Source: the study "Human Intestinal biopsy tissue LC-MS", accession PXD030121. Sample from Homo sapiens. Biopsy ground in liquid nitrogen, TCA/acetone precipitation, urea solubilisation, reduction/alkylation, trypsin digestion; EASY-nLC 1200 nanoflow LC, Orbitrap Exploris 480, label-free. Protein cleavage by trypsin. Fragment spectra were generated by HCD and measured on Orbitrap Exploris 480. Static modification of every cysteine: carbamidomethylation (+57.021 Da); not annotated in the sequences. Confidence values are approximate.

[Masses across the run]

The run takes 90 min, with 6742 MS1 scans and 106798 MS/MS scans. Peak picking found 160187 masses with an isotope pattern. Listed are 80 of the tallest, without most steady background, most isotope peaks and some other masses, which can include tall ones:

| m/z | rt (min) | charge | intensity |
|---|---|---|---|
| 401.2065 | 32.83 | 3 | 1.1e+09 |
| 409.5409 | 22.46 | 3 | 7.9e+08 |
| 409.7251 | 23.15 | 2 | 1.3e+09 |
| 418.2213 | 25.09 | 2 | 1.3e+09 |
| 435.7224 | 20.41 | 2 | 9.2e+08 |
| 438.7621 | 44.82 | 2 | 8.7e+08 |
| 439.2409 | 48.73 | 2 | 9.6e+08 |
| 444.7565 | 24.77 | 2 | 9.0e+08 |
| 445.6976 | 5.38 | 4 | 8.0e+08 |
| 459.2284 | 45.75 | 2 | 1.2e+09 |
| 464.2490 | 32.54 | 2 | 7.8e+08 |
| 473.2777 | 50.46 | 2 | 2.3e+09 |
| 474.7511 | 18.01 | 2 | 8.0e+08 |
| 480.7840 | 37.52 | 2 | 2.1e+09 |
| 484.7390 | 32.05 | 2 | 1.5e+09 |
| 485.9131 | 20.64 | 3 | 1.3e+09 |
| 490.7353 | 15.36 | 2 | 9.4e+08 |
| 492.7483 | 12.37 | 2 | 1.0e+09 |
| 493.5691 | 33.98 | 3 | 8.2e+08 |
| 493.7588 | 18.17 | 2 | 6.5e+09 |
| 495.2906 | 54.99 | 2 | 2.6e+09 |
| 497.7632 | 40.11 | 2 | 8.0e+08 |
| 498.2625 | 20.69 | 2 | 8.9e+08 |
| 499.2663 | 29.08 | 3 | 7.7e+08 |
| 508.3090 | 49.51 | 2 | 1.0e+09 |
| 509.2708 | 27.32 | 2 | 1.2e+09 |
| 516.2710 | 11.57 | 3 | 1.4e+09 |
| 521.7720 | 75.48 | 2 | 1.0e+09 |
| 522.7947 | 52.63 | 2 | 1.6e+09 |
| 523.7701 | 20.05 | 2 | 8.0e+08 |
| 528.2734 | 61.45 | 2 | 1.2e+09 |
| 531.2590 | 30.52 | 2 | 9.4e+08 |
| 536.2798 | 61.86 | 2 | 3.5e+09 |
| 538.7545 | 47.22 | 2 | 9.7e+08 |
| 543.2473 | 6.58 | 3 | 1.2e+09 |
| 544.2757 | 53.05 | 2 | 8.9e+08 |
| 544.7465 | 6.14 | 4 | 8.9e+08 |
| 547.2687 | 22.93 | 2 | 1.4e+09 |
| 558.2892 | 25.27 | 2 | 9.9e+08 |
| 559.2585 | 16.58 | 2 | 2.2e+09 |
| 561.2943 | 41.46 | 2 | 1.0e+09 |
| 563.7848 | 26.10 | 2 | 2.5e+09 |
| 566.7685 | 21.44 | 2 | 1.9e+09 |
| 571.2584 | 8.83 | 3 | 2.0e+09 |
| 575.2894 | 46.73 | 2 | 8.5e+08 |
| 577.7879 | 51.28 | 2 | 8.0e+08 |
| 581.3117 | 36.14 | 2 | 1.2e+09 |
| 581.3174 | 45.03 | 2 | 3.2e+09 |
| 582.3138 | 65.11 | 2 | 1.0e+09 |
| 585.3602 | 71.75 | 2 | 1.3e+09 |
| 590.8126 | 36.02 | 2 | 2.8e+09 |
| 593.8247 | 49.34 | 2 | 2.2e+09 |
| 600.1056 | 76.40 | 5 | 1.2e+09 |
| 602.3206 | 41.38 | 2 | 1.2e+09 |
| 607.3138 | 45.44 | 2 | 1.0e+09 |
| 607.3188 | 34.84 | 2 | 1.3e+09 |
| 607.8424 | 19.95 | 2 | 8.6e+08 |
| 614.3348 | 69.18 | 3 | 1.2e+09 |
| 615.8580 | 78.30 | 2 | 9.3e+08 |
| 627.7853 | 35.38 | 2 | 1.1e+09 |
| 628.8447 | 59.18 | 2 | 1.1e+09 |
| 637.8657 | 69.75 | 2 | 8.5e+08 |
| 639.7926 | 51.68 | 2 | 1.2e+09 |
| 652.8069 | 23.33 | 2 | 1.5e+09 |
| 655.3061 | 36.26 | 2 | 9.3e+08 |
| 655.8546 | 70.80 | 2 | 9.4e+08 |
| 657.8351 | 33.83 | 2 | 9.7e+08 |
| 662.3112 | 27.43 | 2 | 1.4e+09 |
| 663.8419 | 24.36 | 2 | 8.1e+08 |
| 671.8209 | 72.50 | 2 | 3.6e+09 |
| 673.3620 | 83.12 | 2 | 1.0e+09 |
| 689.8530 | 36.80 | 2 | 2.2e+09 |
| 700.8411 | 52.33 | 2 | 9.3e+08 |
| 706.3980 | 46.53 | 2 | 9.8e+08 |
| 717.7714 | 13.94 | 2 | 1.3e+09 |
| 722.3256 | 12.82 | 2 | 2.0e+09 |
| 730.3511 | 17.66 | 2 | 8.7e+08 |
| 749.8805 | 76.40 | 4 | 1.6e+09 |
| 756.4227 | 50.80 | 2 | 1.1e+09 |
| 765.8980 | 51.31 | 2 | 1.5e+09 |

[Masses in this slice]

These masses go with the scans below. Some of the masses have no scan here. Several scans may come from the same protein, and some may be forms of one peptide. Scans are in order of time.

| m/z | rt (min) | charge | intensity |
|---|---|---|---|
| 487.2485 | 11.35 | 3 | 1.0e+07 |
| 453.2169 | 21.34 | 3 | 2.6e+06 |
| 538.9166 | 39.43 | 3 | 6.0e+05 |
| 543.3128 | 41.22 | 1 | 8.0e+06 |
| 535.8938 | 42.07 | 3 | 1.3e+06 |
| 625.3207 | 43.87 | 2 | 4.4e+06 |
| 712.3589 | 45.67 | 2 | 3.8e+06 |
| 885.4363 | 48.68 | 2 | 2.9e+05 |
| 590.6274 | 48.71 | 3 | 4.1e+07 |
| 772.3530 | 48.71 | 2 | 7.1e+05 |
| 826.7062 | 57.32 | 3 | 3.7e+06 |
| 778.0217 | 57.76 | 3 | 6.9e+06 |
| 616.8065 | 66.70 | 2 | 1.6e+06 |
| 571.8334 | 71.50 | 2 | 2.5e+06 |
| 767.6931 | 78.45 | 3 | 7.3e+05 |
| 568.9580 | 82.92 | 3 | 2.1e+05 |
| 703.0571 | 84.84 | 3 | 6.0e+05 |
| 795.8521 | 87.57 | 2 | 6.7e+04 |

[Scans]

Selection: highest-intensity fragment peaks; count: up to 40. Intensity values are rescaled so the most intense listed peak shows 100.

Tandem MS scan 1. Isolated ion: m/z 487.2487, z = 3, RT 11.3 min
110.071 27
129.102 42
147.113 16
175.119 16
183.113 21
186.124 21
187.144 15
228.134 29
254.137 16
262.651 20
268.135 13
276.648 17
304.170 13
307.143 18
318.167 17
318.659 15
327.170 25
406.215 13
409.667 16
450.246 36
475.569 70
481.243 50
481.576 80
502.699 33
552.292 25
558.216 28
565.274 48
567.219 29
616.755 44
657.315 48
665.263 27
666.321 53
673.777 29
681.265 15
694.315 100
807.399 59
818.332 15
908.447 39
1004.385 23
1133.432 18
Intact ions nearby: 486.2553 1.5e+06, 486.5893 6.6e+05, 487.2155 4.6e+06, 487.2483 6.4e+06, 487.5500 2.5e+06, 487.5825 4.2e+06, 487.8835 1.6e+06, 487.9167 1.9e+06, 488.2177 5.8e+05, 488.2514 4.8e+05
Assignment: KGQTHTLEDFQR
Reliability: 99%
Ions assigned:
| m/z | ion |
|---|---|
| 694.315 | y5 |
| 481.576 | parent-NH3+++ |
| 807.399 | y6 |
| 666.321 | y11++ |
| 481.243 | parent-H2O+++ |
| 565.274 | y4 |
| 657.315 | y11-H2O++ |
| 908.447 | y7 |
| 450.246 | y3 |
| 110.071 | H immonium |
| 327.170 | b6++ |
| 552.292 | b5 |
| 186.124 | b2 |
| 276.648 | b5++ |
| 318.167 | b6-H2O++ |
| 175.119 | y1 |
| 318.659 | b6-NH3++ |
| 268.135 | b5-NH3++ |
Likely also present: LNVEGEHCDVCK (3+), giving y1 147.113, b2 228.134, y2 307.143, y3 406.215, y5 681.265, y6 818.332, y9 1133.432

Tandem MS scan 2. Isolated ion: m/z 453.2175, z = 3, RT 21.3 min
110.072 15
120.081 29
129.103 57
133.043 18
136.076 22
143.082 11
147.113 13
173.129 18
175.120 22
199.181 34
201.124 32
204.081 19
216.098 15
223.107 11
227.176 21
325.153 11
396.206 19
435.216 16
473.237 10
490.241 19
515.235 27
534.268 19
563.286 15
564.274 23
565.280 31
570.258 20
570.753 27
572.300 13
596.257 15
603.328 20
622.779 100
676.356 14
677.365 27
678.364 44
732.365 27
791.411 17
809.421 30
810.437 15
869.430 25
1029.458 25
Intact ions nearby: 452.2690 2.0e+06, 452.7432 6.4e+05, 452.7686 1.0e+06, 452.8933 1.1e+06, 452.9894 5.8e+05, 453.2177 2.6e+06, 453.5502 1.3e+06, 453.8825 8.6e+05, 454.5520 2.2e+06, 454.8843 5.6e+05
Assignment: LSQCHELWER
Reliability: 99%
Ions assigned:
| m/z | ion |
|---|---|
| 622.779 | y9++ |
| 201.124 | b2 |
| 570.753 | y8-NH3++ |
| 732.365 | y5 |
| 515.235 | y7++ |
| 1029.458 | y7 |
| 869.430 | y6 |
| 175.120 | y1 |
| 603.328 | y4 |
| 570.258 | y8-H2O++ |
| 490.241 | y3 |
| 173.129 | a2 |
| 133.043 | C(cam) immonium |
| 435.216 | y6++ |
| 216.098 | internal SQ |
| 110.072 | H immonium |

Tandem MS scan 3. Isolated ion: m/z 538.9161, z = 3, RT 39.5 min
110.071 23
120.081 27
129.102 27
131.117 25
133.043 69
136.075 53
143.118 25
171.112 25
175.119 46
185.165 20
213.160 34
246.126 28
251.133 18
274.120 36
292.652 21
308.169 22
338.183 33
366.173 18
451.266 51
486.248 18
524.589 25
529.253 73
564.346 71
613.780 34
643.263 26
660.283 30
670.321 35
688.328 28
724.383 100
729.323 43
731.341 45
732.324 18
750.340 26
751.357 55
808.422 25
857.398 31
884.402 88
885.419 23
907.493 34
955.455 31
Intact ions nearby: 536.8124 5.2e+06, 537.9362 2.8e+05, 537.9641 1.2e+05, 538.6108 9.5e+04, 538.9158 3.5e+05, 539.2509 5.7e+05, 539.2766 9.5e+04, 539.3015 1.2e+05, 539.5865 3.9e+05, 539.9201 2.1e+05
Assignment: HGK(carb)YMACCLLYR
Reliability: 85%
Ions assigned:
| m/z | ion |
|---|---|
| 724.383 | y5 |
| 884.402 | y6 |
| 529.253 | b4 |
| 564.346 | y4 |
| 133.043 | C(cam) immonium |
| 136.075 | Y immonium |
| 451.266 | y3 |
| 175.119 | y1 |
| 731.341 | b6 |
| 274.120 | internal CL |
| 338.183 | y2 |
| 955.455 | y7 |
| 660.283 | b5 |
| 246.126 | internal CL-CO |
| 643.263 | b5-NH3 |
| 110.071 | H immonium |
| 366.173 | b6++ |

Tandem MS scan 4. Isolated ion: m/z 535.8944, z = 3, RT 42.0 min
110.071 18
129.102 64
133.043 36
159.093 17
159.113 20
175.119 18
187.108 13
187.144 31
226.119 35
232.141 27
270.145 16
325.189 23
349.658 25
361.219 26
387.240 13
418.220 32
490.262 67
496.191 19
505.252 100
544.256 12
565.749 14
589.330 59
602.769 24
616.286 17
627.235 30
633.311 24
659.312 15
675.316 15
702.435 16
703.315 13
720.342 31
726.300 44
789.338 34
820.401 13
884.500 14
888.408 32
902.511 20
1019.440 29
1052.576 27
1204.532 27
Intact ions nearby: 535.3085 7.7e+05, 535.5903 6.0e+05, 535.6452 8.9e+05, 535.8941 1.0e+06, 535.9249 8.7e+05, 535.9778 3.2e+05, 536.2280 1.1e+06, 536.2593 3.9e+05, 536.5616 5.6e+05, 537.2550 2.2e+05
Assignment: DGWHMVCSQSWGR
Reliability: 99%
Ions assigned:
| m/z | ion |
|---|---|
| 505.252 | y4 |
| 726.300 | b6 |
| 133.043 | C(cam) immonium |
| 418.220 | y3 |
| 720.342 | y6 |
| 627.235 | b5 |
| 232.141 | y2 |
| 633.311 | y5 |
| 496.191 | b4 |
| 175.119 | y1 |
| 110.071 | H immonium |
| 159.093 | W immonium |
| 616.286 | y5-NH3 |
| 703.315 | y6-NH3 |
Likely also present: VSTLGQMVNMHMEK (3+), giving b2 187.108, y4 544.256, y6 789.338, y7 888.408, y8 1019.440, y10 1204.532

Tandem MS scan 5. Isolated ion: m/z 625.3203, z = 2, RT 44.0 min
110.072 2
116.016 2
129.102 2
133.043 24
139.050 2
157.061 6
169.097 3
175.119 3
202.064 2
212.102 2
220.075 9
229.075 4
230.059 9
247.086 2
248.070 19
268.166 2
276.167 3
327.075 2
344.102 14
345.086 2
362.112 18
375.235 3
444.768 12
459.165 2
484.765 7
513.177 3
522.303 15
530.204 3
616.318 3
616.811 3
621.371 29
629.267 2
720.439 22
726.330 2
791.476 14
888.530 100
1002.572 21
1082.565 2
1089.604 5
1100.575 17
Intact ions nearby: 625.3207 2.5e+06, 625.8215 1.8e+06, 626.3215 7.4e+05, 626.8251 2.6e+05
Assignment: CSNPAVVFVTR
Reliability: 99%
Ions assigned:
| m/z | ion |
|---|---|
| 888.530 | y8 |
| 621.371 | y5 |
| 133.043 | a1 |
| 720.439 | y6 |
| 1002.572 | y9 |
| 248.070 | b2 |
| 362.112 | b3 |
| 522.303 | y4 |
| 791.476 | y7 |
| 344.102 | b3-H2O |
| 444.768 | y8++ |
| 220.075 | a2 |
| 230.059 | b2-H2O |
| 1089.604 | y10 |
| 513.177 | b5-NH3 |
| 375.235 | y3 |
| 276.167 | y2 |
| 175.119 | y1 |
| 530.204 | b5 |
| 616.811 | parent-NH3++ |
| 169.097 | internal PA |
| 616.318 | parent-H2O++ |
| 268.166 | internal PAV |
| 212.102 | internal NP |
| 629.267 | b6 |
| 345.086 | b3-NH3 |
| 459.165 | b4 |

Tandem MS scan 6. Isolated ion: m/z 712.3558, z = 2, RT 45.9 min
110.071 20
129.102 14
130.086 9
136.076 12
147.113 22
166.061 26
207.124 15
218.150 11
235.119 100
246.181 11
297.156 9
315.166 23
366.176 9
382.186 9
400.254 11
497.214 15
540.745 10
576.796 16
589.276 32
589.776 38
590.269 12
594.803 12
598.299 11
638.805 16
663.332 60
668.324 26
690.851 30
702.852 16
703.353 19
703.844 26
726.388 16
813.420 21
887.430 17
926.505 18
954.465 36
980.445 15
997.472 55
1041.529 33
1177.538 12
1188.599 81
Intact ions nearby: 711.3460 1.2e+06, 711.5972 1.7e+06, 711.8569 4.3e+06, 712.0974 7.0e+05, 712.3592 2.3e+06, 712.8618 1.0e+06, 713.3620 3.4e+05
Assignment: LDHK(carb)FDLMYAK
Reliability: 75%
Ions assigned:
| m/z | ion |
|---|---|
| 703.844 | parent-NH3++ |
| 147.113 | y1 |
| 110.071 | H immonium |
| 703.353 | parent-H2O++ |
| 887.430 | y7 |
| 129.102 | y1-H2O |
| 136.076 | Y immonium |
| 218.150 | y2 |
| 598.299 | y9++ |
| 366.176 | b3 |
| 130.086 | y1-NH3 |

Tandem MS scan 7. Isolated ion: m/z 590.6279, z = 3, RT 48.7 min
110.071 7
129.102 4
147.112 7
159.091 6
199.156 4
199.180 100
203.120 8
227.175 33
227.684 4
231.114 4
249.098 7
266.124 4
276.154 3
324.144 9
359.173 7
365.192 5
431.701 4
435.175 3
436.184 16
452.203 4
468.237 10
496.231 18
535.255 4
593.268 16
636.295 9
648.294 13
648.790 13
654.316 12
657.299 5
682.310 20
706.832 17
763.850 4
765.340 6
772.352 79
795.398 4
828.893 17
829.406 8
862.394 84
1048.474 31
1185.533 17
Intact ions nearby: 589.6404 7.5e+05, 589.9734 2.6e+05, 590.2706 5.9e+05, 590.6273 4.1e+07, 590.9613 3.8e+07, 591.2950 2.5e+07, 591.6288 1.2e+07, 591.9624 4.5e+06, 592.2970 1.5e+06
Assignment: LIMVQHWPETVCEK
Reliability: 99%
Ions assigned:
| m/z | ion |
|---|---|
| 199.180 | a2 |
| 862.394 | y7 |
| 772.352 | y12++ |
| 227.175 | b2 |
| 1048.474 | y8 |
| 496.231 | internal MVQH |
| 706.832 | y11++ |
| 1185.533 | y9 |
| 828.893 | y13++ |
| 436.184 | y3 |
| 593.268 | y9++ |
| 648.790 | y10-NH3++ |
| 648.294 | y10-H2O++ |
| 636.295 | y5 |
| 324.144 | internal HW |
| 203.120 | internal MV-CO |
| 110.071 | H immonium |
| 359.173 | internal MVQ |
| 147.112 | y1 |
| 159.091 | W immonium |
| 765.340 | y6 |
| 657.299 | y10++ |
| 365.192 | internal VQH |
| 452.203 | internal QHW |
| 431.701 | y7++ |
| 231.114 | internal MV |
| 129.102 | y1-H2O |
| 266.124 | internal QH |
| 535.255 | y4 |
| 276.154 | y2 |

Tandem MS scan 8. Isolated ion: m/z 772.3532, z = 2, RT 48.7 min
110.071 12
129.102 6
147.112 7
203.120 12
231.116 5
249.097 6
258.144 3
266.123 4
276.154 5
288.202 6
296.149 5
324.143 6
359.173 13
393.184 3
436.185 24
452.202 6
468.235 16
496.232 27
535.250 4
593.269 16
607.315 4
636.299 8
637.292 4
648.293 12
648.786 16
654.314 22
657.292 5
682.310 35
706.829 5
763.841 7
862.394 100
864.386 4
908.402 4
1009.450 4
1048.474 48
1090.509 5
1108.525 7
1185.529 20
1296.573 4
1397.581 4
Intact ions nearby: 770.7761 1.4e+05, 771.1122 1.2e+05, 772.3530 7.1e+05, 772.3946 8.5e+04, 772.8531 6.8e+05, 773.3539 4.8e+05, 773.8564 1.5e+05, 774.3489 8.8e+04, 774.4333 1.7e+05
Against scan 7, this peptide measures about 226.17 Da lighter. The two peak together, so the shorter may have broken off the longer in the ion source. Shared peaks include scan 7's y4, y5, y7, y8, y9, y9++, y10++ and y11++.
Assignment: MVQHWPETVCEK
Reliability: 99%
Ions assigned:
| m/z | ion |
|---|---|
| 862.394 | y7 |
| 1048.474 | y8 |
| 682.310 | b5 |
| 496.232 | b4 |
| 436.185 | y3 |
| 654.314 | a5 |
| 1185.529 | y9 |
| 468.235 | a4 |
| 593.269 | y9++ |
| 648.786 | y10-NH3++ |
| 359.173 | b3 |
| 648.293 | y10-H2O++ |
| 110.071 | H immonium |
| 203.120 | a2 |
| 636.299 | y5 |
| 1108.525 | b9 |
| 147.112 | y1 |
| 763.841 | parent-NH3++ |
| 324.143 | internal HW |
| 129.102 | y1-H2O |
| 452.202 | internal QHW |
| 231.116 | b2 |
| 276.154 | y2 |
| 657.292 | y10++ |
| 1090.509 | b9-H2O |
| 296.149 | internal HW-CO |
| 706.829 | y11++ |
| 535.250 | y4 |
| 908.402 | b7 |
| 1397.581 | b11 |
| 266.123 | internal QH |
| 1009.450 | b8 |
| 1296.573 | y10-NH3 |
| 258.144 | y2-H2O |

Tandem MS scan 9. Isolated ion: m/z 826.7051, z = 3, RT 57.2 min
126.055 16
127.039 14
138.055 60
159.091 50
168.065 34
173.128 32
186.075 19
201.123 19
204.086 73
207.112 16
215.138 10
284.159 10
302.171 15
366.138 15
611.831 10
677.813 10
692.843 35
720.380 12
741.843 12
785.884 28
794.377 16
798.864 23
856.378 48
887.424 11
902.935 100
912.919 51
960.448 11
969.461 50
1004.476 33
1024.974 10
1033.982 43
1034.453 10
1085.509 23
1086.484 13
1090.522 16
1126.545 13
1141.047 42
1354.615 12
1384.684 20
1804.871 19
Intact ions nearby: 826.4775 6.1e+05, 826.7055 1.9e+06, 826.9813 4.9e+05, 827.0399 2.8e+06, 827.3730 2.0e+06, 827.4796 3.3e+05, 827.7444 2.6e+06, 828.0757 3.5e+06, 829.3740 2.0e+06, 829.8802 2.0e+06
Assignment: no confident match

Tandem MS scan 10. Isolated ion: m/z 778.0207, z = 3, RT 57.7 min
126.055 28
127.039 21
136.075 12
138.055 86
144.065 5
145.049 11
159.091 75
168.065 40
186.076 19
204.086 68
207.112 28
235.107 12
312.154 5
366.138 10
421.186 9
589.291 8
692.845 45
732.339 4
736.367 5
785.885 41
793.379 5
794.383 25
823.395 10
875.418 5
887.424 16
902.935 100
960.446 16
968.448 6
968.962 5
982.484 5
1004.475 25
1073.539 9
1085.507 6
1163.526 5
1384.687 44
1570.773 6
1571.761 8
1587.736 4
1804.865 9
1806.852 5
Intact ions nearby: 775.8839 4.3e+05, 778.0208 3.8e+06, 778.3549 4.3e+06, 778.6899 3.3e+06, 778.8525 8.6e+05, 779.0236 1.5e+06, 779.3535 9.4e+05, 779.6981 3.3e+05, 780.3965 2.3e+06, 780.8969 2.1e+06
Assignment: AYWPDVIHSFPN(HexNAc2Hex2)R
Reliability: 90%
Ions assigned:
| m/z | ion |
|---|---|
| 902.935 | Y1++ |
| 138.055 | ox HexNAc fragment |
| 159.091 | W immonium |
| 204.086 | ox HexNAc |
| 168.065 | ox HexNAc-2H2O |
| 207.112 | a2 |
| 1004.475 | Y2++ |
| 186.076 | ox HexNAc-H2O |
| 136.075 | Y immonium |
| 235.107 | b2 |
| 366.138 | ox HexHexNAc |
| 421.186 | b3 |
| 1804.865 | Y1 |
| 1085.507 | Y3++ |
| 312.154 | internal PDV |
| 982.484 | b8 |
| 144.065 | ox HexNAc fragment |
| 732.339 | b6 |

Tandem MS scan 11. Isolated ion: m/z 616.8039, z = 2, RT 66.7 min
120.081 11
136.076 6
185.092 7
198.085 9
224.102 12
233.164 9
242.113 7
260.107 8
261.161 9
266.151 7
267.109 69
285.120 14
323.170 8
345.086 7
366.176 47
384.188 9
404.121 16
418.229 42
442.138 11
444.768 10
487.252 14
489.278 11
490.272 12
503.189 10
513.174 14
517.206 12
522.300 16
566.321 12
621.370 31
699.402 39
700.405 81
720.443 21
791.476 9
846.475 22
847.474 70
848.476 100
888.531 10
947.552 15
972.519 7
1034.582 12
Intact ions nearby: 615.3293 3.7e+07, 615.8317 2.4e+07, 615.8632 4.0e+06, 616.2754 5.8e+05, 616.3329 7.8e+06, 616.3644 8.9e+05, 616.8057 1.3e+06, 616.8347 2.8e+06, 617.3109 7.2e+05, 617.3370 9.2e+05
Relative to scan 5, this peptide measures about 17.03 Da lighter. The peaks in common include scan 5's y4, y5, y6, y7, y8 and y8++. Moved by the same mass: that scan's b3 to 345.086, b4 to 442.138, b5 to 513.174.
Assignment: CSN(-nh3)PAVVFVTR
Reliability: 65%
Ions assigned:
| m/z | ion |
|---|---|
| 621.370 | y5 |
| 720.443 | y6 |
| 522.300 | y4 |
| 513.174 | b5 |
| 442.138 | b4 |
| 120.081 | F immonium |
| 444.768 | y8++ |
| 888.531 | y8 |
| 791.476 | y7 |
| 345.086 | b3 |

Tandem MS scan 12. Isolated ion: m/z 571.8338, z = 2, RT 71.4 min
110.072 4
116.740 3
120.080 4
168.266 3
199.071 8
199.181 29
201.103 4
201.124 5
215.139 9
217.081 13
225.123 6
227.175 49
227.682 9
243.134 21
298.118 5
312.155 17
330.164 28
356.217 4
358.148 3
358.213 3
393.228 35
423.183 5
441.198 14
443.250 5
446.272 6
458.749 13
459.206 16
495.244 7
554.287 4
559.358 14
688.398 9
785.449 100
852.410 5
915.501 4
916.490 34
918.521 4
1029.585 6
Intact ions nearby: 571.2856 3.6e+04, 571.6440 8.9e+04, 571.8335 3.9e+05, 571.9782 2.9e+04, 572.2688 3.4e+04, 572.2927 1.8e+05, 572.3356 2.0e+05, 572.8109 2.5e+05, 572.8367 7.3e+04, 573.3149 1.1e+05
Assignment: ILMPELASLR
Reliability: 99%
Ions assigned:
| m/z | ion |
|---|---|
| 785.449 | y7 |
| 227.175 | b2 |
| 393.228 | y7++ |
| 916.490 | y8 |
| 199.181 | a2 |
| 243.134 | internal EL |
| 559.358 | y5 |
| 458.749 | y8++ |
| 215.139 | internal EL-CO |
| 688.398 | y6 |
| 446.272 | y4 |
| 225.123 | internal EL-H2O |
| 201.124 | internal SL |
| 358.213 | b3 |

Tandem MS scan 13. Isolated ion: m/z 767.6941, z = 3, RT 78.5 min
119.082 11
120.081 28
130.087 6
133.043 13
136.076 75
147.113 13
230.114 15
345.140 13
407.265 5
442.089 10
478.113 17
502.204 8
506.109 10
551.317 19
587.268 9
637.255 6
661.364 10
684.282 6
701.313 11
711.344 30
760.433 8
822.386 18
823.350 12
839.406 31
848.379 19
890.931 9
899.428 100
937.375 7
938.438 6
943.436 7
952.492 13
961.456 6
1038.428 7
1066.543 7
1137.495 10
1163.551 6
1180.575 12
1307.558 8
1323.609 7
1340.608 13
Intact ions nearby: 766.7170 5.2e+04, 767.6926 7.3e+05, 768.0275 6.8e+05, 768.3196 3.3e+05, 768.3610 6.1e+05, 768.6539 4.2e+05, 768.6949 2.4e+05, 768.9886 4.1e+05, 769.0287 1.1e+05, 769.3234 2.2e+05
Assignment: TQDLENFLCNNLQCGSFLK
Reliability: 99%
Ions assigned:
| m/z | ion |
|---|---|
| 839.406 | y7 |
| 711.344 | y6 |
| 120.081 | F immonium |
| 848.379 | b7 |
| 551.317 | y5 |
| 822.386 | y7-NH3 |
| 230.114 | b2 |
| 1340.608 | y11 |
| 147.113 | y1 |
| 345.140 | b3 |
| 952.492 | y8 |
| 133.043 | C(cam) immonium |
| 1180.575 | y10 |
| 701.313 | b6 |
| 587.268 | b5 |
| 502.204 | internal LCNN |
| 1066.543 | y9 |
| 130.087 | y1-NH3 |
| 961.456 | b8 |
| 1163.551 | y10-NH3 |
| 684.282 | b6-NH3 |
| 407.265 | y3 |

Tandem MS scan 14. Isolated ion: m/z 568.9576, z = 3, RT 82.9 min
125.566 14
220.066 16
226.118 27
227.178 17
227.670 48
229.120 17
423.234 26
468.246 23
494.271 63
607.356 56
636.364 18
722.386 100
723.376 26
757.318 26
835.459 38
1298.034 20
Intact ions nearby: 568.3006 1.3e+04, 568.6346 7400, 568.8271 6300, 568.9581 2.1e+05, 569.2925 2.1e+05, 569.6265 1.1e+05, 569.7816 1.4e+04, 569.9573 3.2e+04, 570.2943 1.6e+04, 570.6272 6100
Assignment: ECPQLELLDLAFTR
Reliability: 90%
Ions assigned:
| m/z | ion |
|---|---|
| 722.386 | y6 |
| 494.271 | y4 |
| 607.356 | y5 |
| 835.459 | y7 |
| 226.118 | internal PQ |
| 423.234 | y3 |
| 757.318 | b6 |
| 468.246 | internal PQLE |
| 229.120 | internal LD |

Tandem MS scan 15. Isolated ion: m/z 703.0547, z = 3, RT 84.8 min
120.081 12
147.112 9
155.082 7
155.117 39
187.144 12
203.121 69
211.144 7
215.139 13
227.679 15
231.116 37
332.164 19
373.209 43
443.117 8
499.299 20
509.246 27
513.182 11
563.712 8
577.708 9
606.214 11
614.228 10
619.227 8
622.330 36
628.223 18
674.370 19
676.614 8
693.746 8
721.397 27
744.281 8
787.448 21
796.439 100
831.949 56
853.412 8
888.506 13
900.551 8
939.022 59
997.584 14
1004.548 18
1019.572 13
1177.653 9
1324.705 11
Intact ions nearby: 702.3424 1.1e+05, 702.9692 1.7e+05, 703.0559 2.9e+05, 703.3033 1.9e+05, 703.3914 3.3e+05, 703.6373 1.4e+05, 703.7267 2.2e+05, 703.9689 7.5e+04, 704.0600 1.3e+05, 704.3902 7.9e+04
Assignment: unassigned

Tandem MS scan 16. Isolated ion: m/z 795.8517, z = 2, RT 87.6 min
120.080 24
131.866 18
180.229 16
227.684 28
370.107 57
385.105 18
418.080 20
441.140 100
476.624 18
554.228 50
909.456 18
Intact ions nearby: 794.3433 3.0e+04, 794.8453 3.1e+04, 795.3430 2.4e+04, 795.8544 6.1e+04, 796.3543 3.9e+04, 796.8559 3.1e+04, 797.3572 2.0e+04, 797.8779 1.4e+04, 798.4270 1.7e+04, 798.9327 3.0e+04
Assignment: no confident match

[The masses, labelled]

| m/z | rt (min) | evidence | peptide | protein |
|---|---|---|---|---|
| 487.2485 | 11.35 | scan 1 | KGQTHTLEDFQR | HSD17B10 |
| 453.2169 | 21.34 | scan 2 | LSQCHELWER | CD5 |
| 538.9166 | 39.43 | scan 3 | HGK(carb)YMACCLLYR | TUBA1B (or a close relative) |
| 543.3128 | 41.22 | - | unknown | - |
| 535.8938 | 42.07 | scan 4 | DGWHMVCSQSWGR | CD5 |
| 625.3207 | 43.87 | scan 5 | CSNPAVVFVTR | CCL5 |
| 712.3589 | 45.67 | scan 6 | LDHK(carb)FDLMYAK (uncertain) | TUBA1B (or a close relative), if the peptide is right |
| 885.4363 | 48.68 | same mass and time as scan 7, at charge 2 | LIMVQHWPETVCEK | RNASET2 |
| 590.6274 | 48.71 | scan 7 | LIMVQHWPETVCEK | RNASET2 |
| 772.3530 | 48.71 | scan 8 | MVQHWPETVCEK | RNASET2 |
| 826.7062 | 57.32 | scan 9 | unknown | - |
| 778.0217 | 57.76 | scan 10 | AYWPDVIHSFPN(HexNAc2Hex2)R | RNASET2 |
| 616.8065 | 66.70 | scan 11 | CSN(-nh3)PAVVFVTR (uncertain) | CCL5, if the peptide is right |
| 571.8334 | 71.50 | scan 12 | ILMPELASLR | PLCB2 |
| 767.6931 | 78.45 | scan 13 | TQDLENFLCNNLQCGSFLK | CD5 |
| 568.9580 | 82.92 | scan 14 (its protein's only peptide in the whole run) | ECPQLELLDLAFTR | CD180 (rests on one peptide) |
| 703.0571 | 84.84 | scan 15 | unknown | - |
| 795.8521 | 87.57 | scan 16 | unknown | - |

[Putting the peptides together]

- Scans 2, 4 and 13: 3 peptides of T-cell surface glycoprotein CD5 (CD5, P06127). These scans cover residues 54-66, 193-211 and 347-356 of its 495 residues.
- Scans 7, 8 and 10: 3 peptides of Ribonuclease T2 (RNASET2, O00584). These scans cover residues 37-50 and 95-107 of its 256 residues.